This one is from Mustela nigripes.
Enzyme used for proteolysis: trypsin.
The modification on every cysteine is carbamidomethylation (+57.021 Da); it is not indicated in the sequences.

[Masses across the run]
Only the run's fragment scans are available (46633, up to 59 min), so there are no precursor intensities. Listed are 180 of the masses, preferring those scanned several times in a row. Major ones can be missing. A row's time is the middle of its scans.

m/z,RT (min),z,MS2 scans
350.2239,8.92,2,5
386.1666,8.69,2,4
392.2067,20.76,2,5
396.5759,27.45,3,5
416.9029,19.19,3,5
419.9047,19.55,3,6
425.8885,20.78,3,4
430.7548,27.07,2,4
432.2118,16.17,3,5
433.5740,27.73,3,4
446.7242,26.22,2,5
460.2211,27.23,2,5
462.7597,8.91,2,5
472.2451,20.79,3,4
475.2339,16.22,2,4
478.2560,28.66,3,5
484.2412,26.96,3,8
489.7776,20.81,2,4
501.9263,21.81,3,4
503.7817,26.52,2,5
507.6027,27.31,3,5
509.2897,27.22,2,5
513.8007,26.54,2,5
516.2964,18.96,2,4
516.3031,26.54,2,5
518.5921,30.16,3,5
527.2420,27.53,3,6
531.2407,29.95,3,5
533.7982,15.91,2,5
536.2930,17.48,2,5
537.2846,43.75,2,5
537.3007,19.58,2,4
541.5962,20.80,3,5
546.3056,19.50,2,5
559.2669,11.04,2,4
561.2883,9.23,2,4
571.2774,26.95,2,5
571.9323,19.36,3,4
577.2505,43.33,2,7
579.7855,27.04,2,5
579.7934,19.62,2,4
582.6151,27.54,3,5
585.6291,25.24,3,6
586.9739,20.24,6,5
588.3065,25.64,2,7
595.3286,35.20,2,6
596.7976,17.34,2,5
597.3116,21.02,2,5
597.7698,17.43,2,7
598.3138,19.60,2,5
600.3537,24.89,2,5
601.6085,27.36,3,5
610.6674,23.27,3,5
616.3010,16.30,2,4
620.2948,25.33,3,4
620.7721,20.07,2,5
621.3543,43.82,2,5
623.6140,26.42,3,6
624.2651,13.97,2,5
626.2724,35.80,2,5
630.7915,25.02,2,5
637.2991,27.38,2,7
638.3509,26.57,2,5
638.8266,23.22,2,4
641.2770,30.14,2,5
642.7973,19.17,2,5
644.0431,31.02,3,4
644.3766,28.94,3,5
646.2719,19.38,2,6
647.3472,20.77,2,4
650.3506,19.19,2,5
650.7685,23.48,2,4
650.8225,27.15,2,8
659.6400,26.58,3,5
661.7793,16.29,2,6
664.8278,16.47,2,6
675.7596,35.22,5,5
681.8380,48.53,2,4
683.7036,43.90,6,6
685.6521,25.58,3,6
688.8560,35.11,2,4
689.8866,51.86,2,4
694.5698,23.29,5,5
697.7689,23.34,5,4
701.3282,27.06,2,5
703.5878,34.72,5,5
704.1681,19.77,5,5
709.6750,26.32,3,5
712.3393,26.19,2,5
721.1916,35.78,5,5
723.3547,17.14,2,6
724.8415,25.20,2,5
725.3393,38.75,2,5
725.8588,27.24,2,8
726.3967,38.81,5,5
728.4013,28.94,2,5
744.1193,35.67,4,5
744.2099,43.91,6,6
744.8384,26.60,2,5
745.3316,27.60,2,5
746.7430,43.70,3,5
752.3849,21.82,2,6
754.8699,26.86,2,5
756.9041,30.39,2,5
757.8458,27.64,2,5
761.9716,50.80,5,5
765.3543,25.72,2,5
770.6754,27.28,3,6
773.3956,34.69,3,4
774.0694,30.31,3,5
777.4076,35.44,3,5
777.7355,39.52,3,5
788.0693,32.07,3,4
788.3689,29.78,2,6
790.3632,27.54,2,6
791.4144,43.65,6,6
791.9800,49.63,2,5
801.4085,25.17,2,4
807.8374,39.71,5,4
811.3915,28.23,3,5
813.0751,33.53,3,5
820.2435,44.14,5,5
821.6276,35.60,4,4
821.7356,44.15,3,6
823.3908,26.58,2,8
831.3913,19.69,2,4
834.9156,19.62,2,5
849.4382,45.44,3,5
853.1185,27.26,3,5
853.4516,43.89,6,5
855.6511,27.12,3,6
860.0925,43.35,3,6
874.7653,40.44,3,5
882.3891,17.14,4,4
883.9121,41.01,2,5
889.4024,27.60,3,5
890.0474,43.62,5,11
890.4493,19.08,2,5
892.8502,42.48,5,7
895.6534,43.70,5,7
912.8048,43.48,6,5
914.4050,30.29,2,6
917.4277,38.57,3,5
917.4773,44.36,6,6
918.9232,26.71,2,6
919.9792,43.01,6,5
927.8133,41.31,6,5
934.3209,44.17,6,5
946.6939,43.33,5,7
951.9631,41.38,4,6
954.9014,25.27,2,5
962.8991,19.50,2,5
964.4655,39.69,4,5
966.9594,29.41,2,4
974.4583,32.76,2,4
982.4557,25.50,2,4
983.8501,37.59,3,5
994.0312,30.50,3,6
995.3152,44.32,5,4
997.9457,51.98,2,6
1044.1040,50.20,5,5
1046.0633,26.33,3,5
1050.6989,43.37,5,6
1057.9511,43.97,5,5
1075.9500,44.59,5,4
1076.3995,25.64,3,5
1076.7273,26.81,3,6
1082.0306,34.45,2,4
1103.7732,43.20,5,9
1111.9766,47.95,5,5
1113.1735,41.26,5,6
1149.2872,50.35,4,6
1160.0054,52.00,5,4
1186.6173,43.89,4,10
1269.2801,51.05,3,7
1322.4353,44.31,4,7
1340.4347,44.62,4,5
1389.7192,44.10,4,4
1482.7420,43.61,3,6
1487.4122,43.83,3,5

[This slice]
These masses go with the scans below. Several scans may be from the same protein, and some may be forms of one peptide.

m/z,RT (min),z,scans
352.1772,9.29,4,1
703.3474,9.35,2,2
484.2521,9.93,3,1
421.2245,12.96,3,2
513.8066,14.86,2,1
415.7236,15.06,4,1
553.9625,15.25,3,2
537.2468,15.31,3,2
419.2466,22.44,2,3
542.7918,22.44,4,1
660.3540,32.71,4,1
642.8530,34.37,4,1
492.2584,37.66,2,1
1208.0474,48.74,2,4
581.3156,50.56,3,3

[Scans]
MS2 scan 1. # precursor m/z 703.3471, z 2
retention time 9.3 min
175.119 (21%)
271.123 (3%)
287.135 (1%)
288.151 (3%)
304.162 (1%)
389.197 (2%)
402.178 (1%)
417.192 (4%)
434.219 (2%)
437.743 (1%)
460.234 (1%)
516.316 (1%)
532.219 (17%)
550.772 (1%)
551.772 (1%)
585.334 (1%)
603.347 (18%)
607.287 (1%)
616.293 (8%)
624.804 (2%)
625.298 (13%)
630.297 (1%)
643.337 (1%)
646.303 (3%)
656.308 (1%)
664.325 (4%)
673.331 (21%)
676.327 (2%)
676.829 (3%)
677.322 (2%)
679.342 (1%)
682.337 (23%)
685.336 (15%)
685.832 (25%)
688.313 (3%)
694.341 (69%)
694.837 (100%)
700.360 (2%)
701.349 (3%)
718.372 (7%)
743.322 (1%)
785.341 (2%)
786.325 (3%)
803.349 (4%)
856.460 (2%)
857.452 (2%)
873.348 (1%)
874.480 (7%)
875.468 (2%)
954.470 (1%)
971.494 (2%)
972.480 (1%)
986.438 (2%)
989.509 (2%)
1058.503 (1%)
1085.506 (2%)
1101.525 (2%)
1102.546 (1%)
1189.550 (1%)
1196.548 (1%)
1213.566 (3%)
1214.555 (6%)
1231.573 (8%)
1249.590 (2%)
Candidate peptides:
1. MREDRDSLVER (highly likely)
Protein: Outer dense fiber protein 2 (ODF2, A0A8U0MWD3, Mustela putorius)
Ion assignments:
| m/z | ion |
|---|---|
| 175.119 | y1 |
| 271.123 | b2-NH3 |
| 287.135 | y2-NH3 |
| 288.151 | b2 |
| 304.162 | y2 |
| 389.197 | a3 |
| 402.178 | b6++ |
| 417.192 | b3 |
| 437.743 | y7++ |
| 516.316 | y4 |
| 532.219 | b4 |
| 550.772 | y9-H2O++ |
| 551.772 | b9++ |
| 585.334 | y5-H2O |
| 603.347 | y5 |
| 607.287 | b10-H2O++ |
| 616.293 | b10++ |
| 688.313 | b5 |
| 694.341 | precursor-H2O++ |
| 694.837 | precursor-NH3++ |
| 700.360 | y6-H2O |
| 701.349 | y6-NH3 |
| 718.372 | y6 |
| 785.341 | b6-H2O |
| 786.325 | b6-NH3 |
| 803.349 | b6 |
| 856.460 | y7-H2O |
| 857.452 | y7-NH3 |
| 873.348 | b7-NH3 |
| 874.480 | y7 |
| 971.494 | y8-H2O |
| 972.480 | y8-NH3 |
| 986.438 | b8-NH3 |
| 989.509 | y8 |
| 1085.506 | b9-NH3 |
| 1101.525 | y9-NH3 |
| 1102.546 | b9 |
| 1213.566 | b10-H2O |
| 1214.555 | b10-NH3 |
| 1231.573 | b10 |

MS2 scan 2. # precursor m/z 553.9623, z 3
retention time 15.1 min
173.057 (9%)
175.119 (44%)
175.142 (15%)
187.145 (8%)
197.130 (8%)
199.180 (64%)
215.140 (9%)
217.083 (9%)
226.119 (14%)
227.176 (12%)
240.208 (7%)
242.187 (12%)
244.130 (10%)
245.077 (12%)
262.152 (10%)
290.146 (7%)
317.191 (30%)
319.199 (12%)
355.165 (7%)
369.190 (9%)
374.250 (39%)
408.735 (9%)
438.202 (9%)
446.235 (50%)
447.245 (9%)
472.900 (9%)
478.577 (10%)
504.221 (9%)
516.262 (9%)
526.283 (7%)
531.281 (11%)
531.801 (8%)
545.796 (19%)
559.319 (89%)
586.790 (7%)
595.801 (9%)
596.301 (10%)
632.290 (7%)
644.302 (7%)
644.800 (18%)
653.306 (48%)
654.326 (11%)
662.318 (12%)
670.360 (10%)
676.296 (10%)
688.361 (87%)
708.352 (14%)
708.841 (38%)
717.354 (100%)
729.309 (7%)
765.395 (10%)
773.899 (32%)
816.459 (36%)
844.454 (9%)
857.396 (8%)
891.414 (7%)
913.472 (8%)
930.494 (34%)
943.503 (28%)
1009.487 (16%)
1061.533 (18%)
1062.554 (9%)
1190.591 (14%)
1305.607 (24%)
Candidate peptides:
1. ILKDEMNKEIEAAR (almost certain)
Protein: Outer dense fiber protein 2 (ODF2, A0A8U0MWD3, Mustela putorius)
Ion assignments:
| m/z | ion |
|---|---|
| 175.119 | y1 |
| 199.180 | a2 |
| 217.083 | int. DE-CO |
| 227.176 | b2 |
| 242.187 | int. LK |
| 244.130 | int. KD |
| 245.077 | int. DE |
| 317.191 | y3 |
| 408.735 | y7++ |
| 446.235 | y4 |
| 478.577 | y12+++ |
| 531.281 | y9++ |
| 559.319 | y5 |
| 586.790 | y10-H2O++ |
| 595.801 | y10++ |
| 596.301 | y10++ isotope |
| 644.302 | y11-H2O++ |
| 644.800 | y11-NH3++ |
| 653.306 | y11++ |
| 670.360 | y6-H2O |
| 688.361 | y6 |
| 708.352 | y12-H2O++ |
| 708.841 | y12-NH3++ |
| 717.354 | y12++ |
| 765.395 | y13-NH3++ |
| 773.899 | y13++ |
| 816.459 | y7 |
| 913.472 | y8-NH3 |
| 930.494 | y8 |
| 1061.533 | y9 |
| 1190.591 | y10 |
| 1305.607 | y11 |

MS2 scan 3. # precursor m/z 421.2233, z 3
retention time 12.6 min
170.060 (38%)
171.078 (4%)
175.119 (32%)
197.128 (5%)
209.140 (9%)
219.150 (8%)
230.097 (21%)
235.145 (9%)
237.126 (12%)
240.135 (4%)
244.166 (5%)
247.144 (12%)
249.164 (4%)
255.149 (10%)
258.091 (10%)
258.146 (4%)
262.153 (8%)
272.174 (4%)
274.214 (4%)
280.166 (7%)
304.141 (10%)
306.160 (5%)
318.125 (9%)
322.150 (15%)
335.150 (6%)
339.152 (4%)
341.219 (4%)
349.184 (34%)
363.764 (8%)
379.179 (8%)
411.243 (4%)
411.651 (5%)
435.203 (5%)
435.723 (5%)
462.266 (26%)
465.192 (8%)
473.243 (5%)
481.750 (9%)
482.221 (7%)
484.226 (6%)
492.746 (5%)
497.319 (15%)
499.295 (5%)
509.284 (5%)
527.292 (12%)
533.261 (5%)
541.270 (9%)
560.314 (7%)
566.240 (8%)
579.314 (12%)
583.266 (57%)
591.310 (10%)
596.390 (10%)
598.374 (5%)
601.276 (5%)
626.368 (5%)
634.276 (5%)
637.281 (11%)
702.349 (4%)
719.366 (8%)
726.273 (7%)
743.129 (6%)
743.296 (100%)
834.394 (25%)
Candidate peptides:
1. WLKDQELSSR (almost certain)
Protein: NADH dehydrogenase [ubiquinone] 1 beta subcomplex subunit 6 (NDUFB6, M3XYW0, Mustela putorius)
Ion assignments:
| m/z | ion |
|---|---|
| 175.119 | y1 |
| 262.153 | y2 |
| 272.174 | a2 |
| 349.184 | y3 |
| 411.243 | b3-NH3 |
| 462.266 | y4 |
| 473.243 | y8-NH3++ |
| 481.750 | y8++ |
| 591.310 | y5 |
| 702.349 | y6-NH3 |
| 719.366 | y6 |
| 834.394 | y7 |

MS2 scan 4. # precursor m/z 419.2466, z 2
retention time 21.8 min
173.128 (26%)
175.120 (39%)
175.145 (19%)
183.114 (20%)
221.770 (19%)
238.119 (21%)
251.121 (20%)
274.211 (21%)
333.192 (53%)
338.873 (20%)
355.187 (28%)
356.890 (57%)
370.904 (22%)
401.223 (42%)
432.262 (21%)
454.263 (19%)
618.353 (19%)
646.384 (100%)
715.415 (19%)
Candidate peptides: none found

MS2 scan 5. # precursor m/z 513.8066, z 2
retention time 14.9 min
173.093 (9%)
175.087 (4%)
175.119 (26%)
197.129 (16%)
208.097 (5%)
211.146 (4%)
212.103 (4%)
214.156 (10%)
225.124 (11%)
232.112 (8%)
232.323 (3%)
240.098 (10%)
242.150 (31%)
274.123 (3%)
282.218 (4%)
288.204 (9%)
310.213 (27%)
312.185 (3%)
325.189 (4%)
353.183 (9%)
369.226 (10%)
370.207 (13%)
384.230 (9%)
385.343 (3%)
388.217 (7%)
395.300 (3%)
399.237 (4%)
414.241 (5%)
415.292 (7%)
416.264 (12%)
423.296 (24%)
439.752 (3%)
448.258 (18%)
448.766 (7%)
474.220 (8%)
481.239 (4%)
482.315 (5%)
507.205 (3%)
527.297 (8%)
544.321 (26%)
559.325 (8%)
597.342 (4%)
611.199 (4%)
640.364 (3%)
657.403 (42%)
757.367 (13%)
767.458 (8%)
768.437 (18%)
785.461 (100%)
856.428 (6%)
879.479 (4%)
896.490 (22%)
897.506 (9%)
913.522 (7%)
Candidate peptides:
1. LQQLQQLR (almost certain)
Protein: NADH dehydrogenase [ubiquinone] 1 beta subcomplex subunit 6 (NDUFB6, M3XYW0, Mustela putorius)
Ion assignments:
| m/z | ion |
|---|---|
| 175.119 | y1 |
| 214.156 | a2 |
| 225.124 | b2-NH3 |
| 242.150 | b2 |
| 288.204 | y2 |
| 353.183 | b3-NH3 |
| 370.207 | b3 |
| 399.237 | y3-NH3 |
| 416.264 | y3 |
| 527.297 | y4-NH3 |
| 544.321 | y4 |
| 657.403 | y5 |
| 768.437 | y6-NH3 |
| 785.461 | y6 |
| 896.490 | y7-NH3 |
| 913.522 | y7 |

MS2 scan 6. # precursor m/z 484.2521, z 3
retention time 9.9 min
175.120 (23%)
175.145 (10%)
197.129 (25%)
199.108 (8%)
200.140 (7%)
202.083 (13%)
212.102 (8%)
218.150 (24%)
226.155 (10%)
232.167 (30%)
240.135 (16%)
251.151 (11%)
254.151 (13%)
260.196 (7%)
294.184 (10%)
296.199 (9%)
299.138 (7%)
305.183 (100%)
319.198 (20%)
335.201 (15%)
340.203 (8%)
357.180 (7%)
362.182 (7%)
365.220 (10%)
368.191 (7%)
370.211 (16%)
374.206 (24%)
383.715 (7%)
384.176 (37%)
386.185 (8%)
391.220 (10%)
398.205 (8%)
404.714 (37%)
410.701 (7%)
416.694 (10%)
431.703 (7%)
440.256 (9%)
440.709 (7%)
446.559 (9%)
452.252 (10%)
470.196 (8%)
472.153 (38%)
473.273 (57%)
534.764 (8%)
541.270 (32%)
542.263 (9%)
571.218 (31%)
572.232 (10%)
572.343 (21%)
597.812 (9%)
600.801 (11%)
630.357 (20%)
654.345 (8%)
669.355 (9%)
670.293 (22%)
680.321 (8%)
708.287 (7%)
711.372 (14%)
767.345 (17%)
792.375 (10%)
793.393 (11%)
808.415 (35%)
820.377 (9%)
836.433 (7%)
Candidate peptides:
1. LHRQTAEYSAFK (highly likely)
Protein: Outer dense fiber protein 2 (ODF2, A0A8U0MWD3, Mustela putorius)
Ion assignments:
| m/z | ion |
|---|---|
| 251.151 | b2 |
| 294.184 | y2 |
| 365.220 | y3 |
| 446.559 | y11+++ |
| 452.252 | y4 |
| 534.764 | b9-H2O++ |
| 600.801 | y10++ |
| 836.433 | b7 |

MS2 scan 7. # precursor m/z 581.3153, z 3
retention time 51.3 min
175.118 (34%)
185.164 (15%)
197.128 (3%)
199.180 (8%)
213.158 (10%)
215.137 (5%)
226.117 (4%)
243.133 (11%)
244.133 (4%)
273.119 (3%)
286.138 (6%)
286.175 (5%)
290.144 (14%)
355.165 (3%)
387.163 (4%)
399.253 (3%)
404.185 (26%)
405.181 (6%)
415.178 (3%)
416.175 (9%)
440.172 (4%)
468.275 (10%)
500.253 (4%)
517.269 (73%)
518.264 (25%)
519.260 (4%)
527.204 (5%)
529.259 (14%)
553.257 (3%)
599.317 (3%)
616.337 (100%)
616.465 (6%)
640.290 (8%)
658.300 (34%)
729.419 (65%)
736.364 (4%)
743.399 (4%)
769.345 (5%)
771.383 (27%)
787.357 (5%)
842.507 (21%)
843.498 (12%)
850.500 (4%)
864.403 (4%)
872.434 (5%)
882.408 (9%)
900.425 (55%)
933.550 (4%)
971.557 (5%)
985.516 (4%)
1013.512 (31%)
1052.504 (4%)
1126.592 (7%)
Candidate peptides:
1. DKGDLELEIIVLNDR (almost certain)
Protein: Outer dense fiber protein 2 (ODF2, A0A8U0MWD3, Mustela putorius)
Ion assignments:
| m/z | ion |
|---|---|
| 175.118 | y1 |
| 185.164 | int. IV-CO |
| 213.158 | int. IV |
| 215.137 | int. LE-CO |
| 226.117 | b2-H2O |
| 243.133 | int. LE |
| 273.119 | y2-NH3 |
| 286.138 | int. GDL |
| 290.144 | y2 |
| 387.163 | y3-NH3 |
| 404.185 | y3 |
| 415.178 | int. GDLE |
| 416.175 | b4 |
| 517.269 | y4 |
| 529.259 | b5 |
| 599.317 | y5-NH3 |
| 616.337 | y5 |
| 640.290 | b6-H2O |
| 658.300 | b6 |
| 729.419 | y6 |
| 771.383 | b7 |
| 842.507 | y7 |
| 872.434 | a8 |
| 882.408 | b8-H2O |
| 900.425 | b8 |
| 985.516 | a9 |
| 1013.512 | b9 |
| 1126.592 | b10 |

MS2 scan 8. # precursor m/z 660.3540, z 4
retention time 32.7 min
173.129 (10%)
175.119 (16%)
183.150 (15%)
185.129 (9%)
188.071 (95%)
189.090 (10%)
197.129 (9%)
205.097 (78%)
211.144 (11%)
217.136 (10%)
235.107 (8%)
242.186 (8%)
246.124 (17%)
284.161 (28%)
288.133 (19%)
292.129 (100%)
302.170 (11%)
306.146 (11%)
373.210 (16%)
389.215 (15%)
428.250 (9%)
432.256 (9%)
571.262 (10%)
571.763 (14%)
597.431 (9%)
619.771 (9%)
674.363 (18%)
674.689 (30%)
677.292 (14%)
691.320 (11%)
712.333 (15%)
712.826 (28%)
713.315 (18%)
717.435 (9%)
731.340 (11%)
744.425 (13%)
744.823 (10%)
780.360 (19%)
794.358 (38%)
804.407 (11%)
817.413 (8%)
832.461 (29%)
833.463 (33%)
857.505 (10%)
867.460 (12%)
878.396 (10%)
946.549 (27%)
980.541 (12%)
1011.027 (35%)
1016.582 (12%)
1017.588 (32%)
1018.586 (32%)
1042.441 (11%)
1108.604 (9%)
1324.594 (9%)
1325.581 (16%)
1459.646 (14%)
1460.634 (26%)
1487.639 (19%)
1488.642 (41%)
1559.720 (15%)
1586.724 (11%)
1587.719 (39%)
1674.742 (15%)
Candidate peptides:
1. LKASFAPMEDKLNQAHIEVQQLK (about even)
Protein: Outer dense fiber protein 2 (ODF2, A0A8U0MWD3, Mustela putorius), if the peptide is right
Ion assignments:
| m/z | ion |
|---|---|
| 242.186 | b2 |
| 744.425 | y6 |
| 832.461 | y14++ |
| 857.505 | y7 |
| 1011.027 | y17++ |

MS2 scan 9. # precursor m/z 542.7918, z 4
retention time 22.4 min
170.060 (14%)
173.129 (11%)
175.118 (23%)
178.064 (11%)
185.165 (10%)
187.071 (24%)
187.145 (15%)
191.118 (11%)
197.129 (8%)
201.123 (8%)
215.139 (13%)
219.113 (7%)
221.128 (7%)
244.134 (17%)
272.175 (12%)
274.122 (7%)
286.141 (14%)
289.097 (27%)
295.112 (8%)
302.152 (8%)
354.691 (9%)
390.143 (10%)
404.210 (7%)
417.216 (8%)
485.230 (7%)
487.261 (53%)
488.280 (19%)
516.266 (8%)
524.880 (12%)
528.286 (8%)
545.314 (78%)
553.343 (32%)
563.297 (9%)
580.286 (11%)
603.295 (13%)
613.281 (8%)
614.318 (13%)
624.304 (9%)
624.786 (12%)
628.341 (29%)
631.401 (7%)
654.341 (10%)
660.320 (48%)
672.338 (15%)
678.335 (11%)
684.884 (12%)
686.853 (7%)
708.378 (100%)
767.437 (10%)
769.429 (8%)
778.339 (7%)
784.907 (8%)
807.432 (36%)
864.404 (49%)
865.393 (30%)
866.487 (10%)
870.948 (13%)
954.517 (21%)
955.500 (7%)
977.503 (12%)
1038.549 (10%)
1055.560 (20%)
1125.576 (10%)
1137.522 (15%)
Candidate peptides:
1. WLKDQELSSREPVLPSQR (highly likely)
Protein: NADH dehydrogenase [ubiquinone] 1 beta subcomplex subunit 6 (NDUFB6, M3XYW0, Mustela putorius)
Ion assignments:
| m/z | ion |
|---|---|
| 175.118 | y1 |
| 244.134 | y4++ |
| 272.175 | a2 |
| 487.261 | y4 |
| 628.341 | y11++ |
| 678.335 | b11-NH3++ |
| 684.884 | y12++ |
| 686.853 | b11++ |
| 784.907 | b13++ |
| 870.948 | y15++ |

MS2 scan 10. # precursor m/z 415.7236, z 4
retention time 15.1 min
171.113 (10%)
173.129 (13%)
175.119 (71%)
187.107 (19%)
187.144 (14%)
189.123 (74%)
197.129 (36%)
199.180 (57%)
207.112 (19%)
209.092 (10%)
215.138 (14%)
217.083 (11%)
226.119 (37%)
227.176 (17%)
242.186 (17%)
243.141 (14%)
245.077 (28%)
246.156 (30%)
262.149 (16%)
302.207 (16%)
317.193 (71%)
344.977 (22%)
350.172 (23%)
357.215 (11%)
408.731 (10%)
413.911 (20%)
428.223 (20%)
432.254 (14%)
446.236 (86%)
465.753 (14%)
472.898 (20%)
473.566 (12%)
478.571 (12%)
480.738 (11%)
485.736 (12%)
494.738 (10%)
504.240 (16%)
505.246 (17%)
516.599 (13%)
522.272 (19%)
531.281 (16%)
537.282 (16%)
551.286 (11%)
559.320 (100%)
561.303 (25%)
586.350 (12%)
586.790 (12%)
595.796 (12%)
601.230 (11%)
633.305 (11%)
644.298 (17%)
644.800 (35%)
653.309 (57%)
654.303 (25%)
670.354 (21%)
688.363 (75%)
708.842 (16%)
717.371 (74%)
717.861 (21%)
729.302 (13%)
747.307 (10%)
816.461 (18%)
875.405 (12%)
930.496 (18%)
Same neutral mass as scan 2, in a different charge state and at about the same time. Recurring here: scan 2's y6, y7, y7++, y8, y9++, y10++, y11++ and y12+++.
Candidate peptides:
1. ILKDEMNKEIEAAR (almost certain)
Protein: Outer dense fiber protein 2 (ODF2, A0A8U0MWD3, Mustela putorius)
Ion assignments:
| m/z | ion |
|---|---|
| 175.119 | y1 |
| 199.180 | a2 |
| 217.083 | int. DE-CO |
| 227.176 | b2 |
| 242.186 | int. LK |
| 245.077 | int. DE |
| 246.156 | y2 |
| 317.193 | y3 |
| 357.215 | int. LKD |
| 408.731 | y7++ |
| 428.223 | y4-H2O |
| 446.236 | y4 |
| 465.753 | y8++ |
| 478.571 | y12+++ |
| 522.272 | y9-H2O++ |
| 531.281 | y9++ |
| 551.286 | b9++ |
| 559.320 | y5 |
| 586.790 | y10-H2O++ |
| 595.796 | y10++ |
| 644.298 | y11-H2O++ |
| 644.800 | y11-NH3++ |
| 653.309 | y11++ |
| 670.354 | y6-H2O |
| 688.363 | y6 |
| 708.842 | y12-NH3++ |
| 816.461 | y7 |
| 930.496 | y8 |

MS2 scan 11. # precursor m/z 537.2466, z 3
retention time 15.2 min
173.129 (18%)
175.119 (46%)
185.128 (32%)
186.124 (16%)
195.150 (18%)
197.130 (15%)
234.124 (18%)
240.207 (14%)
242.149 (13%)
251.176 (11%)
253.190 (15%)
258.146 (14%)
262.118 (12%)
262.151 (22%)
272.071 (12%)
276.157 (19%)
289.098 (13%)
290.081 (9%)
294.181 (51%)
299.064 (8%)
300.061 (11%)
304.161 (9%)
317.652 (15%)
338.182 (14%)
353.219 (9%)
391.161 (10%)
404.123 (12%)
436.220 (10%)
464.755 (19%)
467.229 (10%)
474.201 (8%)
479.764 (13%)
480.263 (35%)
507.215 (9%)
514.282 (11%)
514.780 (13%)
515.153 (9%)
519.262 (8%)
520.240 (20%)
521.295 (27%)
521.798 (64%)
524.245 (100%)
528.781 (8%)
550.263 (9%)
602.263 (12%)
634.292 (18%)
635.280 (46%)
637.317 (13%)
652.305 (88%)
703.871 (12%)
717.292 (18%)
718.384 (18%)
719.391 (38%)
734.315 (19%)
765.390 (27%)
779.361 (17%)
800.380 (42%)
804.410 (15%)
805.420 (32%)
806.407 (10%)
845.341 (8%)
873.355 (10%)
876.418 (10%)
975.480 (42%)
Candidate peptides:
1. LAECQDQLQGYER (almost certain)
Protein: Outer dense fiber protein 2 (ODF2, A0A8U0MWD3, Mustela putorius)
Ion assignments:
| m/z | ion |
|---|---|
| 175.119 | y1 |
| 185.128 | b2 |
| 304.161 | y2 |
| 317.652 | y5-H2O++ |
| 404.123 | int. CQD |
| 467.229 | y3 |
| 474.201 | b4 |
| 507.215 | y4-NH3 |
| 524.245 | y4 |
| 602.263 | b5 |
| 634.292 | y5-H2O |
| 635.280 | y5-NH3 |
| 652.305 | y5 |
| 717.292 | b6 |
| 765.390 | y6 |
| 845.341 | b7 |
| 876.418 | y7-NH3 |
Apparently also in the isolation window: SGKYDLDFK [z=2] - y2 294.181, b4 436.220, y5 637.317, b7 779.361, y6 800.380

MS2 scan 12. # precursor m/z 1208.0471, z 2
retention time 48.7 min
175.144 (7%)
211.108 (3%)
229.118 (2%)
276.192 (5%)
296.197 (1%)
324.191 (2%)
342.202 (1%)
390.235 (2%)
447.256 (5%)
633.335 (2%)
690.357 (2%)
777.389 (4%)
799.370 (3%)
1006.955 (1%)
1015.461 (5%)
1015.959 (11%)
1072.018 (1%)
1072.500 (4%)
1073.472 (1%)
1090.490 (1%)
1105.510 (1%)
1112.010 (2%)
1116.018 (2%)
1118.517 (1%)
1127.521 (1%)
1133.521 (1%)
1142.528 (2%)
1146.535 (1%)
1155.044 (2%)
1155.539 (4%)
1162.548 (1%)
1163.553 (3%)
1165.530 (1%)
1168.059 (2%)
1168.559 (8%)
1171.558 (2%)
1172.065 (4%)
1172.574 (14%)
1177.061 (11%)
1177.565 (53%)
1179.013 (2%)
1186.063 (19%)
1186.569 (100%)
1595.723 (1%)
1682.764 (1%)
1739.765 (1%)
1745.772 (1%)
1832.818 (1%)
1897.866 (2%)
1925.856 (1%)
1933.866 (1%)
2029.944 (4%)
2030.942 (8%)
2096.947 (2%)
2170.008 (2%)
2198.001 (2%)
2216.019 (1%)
Candidate peptides:
1. TLYEMSHVSDTSVVLSM(+15.99)DNNR selected as M+1 (less likely)
2. TLYEMSHVSDTSVVLSM(+15.99)DNN(+0.98)R (less likely)
3. TLYEMSHVSDTSVVLSM(+15.99)DN(+0.98)NR (less likely)
4. TLYEM(+15.99)SHVSDTSVVLSMDNNR selected as M+1 (less likely)
Protein: Keratin, type II cytoskeletal 2 oral (LOC101694109, A0A8U0RRJ9, Mustela putorius) (or a close relative), if the peptide is right
Ion assignments for the first candidate:
| m/z | ion |
|---|---|
| 1133.521 | y10-NH3 |

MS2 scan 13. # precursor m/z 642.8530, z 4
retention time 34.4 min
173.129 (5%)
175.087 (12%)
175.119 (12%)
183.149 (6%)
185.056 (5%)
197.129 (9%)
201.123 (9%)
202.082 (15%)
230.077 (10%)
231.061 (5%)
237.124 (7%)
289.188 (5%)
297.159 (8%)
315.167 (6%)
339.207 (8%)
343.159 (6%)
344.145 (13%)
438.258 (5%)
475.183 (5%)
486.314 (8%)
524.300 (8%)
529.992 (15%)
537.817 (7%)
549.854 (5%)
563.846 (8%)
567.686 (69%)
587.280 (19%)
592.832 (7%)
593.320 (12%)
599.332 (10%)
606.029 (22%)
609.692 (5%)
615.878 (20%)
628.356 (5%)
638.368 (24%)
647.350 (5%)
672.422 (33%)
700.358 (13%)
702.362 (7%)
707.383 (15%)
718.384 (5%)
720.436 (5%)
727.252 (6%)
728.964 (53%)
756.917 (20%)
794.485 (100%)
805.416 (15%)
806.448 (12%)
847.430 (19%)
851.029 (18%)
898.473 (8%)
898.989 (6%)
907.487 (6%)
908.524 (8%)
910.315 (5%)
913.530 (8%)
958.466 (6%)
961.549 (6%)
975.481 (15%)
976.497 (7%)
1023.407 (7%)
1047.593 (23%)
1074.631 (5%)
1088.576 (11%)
Candidate peptides: no peptide assigned

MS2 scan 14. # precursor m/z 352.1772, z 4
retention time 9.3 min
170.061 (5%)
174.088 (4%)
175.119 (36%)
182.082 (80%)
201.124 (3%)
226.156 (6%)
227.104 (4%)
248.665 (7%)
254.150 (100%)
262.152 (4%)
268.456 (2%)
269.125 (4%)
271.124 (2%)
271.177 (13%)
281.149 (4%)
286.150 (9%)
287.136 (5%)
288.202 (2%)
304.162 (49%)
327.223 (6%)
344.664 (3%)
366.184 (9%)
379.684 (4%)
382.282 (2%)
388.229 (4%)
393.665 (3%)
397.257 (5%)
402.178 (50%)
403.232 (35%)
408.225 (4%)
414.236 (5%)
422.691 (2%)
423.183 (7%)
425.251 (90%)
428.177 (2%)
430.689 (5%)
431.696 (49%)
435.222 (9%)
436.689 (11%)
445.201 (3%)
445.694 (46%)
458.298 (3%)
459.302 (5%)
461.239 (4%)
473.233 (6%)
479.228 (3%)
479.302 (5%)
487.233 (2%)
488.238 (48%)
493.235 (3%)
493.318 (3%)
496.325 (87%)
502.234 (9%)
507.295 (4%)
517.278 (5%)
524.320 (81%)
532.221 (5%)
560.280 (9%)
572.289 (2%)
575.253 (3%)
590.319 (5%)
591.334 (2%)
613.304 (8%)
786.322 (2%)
Same neutral mass as scan 1, at another charge and at about the same time. The peaks in common include scan 1's b4, b6++, y1 and y2.
Candidate peptides:
1. MREDRDSLVER (almost certain)
Protein: Outer dense fiber protein 2 (ODF2, A0A8U0MWD3, Mustela putorius)
Ion assignments:
| m/z | ion |
|---|---|
| 175.119 | y1 |
| 268.456 | b6+++ |
| 271.124 | b2-NH3 |
| 286.150 | y2-H2O |
| 287.136 | y2-NH3 |
| 304.162 | y2 |
| 344.664 | b5++ |
| 393.665 | b6-NH3++ |
| 402.178 | b6++ |
| 403.232 | y3 |
| 436.689 | b7-H2O++ |
| 445.694 | b7++ |
| 493.235 | b8-H2O++ |
| 502.234 | b8++ |
| 532.221 | b4 |
| 786.322 | b6-NH3 |

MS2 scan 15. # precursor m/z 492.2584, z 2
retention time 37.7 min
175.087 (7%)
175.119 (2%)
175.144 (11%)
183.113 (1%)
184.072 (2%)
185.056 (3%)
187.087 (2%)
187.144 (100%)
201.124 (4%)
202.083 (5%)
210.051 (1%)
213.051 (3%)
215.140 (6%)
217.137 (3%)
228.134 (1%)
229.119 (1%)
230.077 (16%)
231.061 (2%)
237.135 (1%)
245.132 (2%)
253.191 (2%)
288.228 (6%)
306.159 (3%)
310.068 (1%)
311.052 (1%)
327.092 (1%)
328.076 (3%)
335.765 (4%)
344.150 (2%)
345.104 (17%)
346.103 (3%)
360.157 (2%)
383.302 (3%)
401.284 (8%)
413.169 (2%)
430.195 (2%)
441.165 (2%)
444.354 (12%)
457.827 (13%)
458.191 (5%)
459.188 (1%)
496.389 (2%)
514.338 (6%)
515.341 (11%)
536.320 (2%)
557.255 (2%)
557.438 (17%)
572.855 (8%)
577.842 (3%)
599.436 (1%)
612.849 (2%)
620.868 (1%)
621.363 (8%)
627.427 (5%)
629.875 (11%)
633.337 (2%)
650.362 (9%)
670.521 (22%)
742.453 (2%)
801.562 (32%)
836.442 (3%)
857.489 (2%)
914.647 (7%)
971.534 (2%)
Candidate peptides:
1. FWNTLFR (highly likely)
Protein: NADH dehydrogenase [ubiquinone] 1 beta subcomplex subunit 6 (NDUFB6, M3XYW0, Mustela putorius)
Ion assignments:
| m/z | ion |
|---|---|
| 175.119 | y1 |
| 306.159 | a2 |
| 430.195 | b3-H2O |
| 536.320 | y4 |
| 633.337 | y5-NH3 |
| 650.362 | y5 |
| 836.442 | y6 |

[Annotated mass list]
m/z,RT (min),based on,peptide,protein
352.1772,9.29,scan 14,MREDRDSLVER,ODF2
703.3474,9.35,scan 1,MREDRDSLVER,ODF2
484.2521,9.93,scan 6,LHRQTAEYSAFK,ODF2
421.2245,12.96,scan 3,WLKDQELSSR,NDUFB6
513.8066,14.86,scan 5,LQQLQQLR,NDUFB6
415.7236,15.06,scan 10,ILKDEMNKEIEAAR,ODF2
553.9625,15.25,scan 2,ILKDEMNKEIEAAR,ODF2
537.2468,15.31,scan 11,LAECQDQLQGYER,ODF2
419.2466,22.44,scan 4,unknown,-
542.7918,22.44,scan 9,WLKDQELSSREPVLPSQR,NDUFB6
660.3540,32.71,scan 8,LKASFAPMEDKLNQAHIEVQQLK (uncertain),"ODF2, if the peptide is right"
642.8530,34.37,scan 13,unknown,-
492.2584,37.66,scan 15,FWNTLFR,NDUFB6
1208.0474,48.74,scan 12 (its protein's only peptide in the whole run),TLYEMSHVSDTSVVLSM(+15.99)DNNR selected as M+1 (only a guess),"Keratin, type II cytoskeletal 2 oral (A0A8U0RRJ9) (or a close relative), if the peptide is right (rests on one peptide)"
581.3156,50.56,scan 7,DKGDLELEIIVLNDR,ODF2

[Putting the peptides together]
- Scans 1, 2, 6, 7, 10, 11 and 14: 5 peptides of Outer dense fiber protein 2 (ODF2, A0A8U0MWD3, Mustela putorius). These scans cover residues 530-544, 559-581, 649-662 and 686-698 of its 905 residues. Scan 8 may belong here too.
- Scans 3, 5, 9 and 15: 4 peptides of NADH dehydrogenase [ubiquinone] 1 beta subcomplex subunit 6 (NDUFB6, M3XYW0, Mustela putorius). These scans cover residues 12-19, 22-39 and 46-52 of its 128 residues.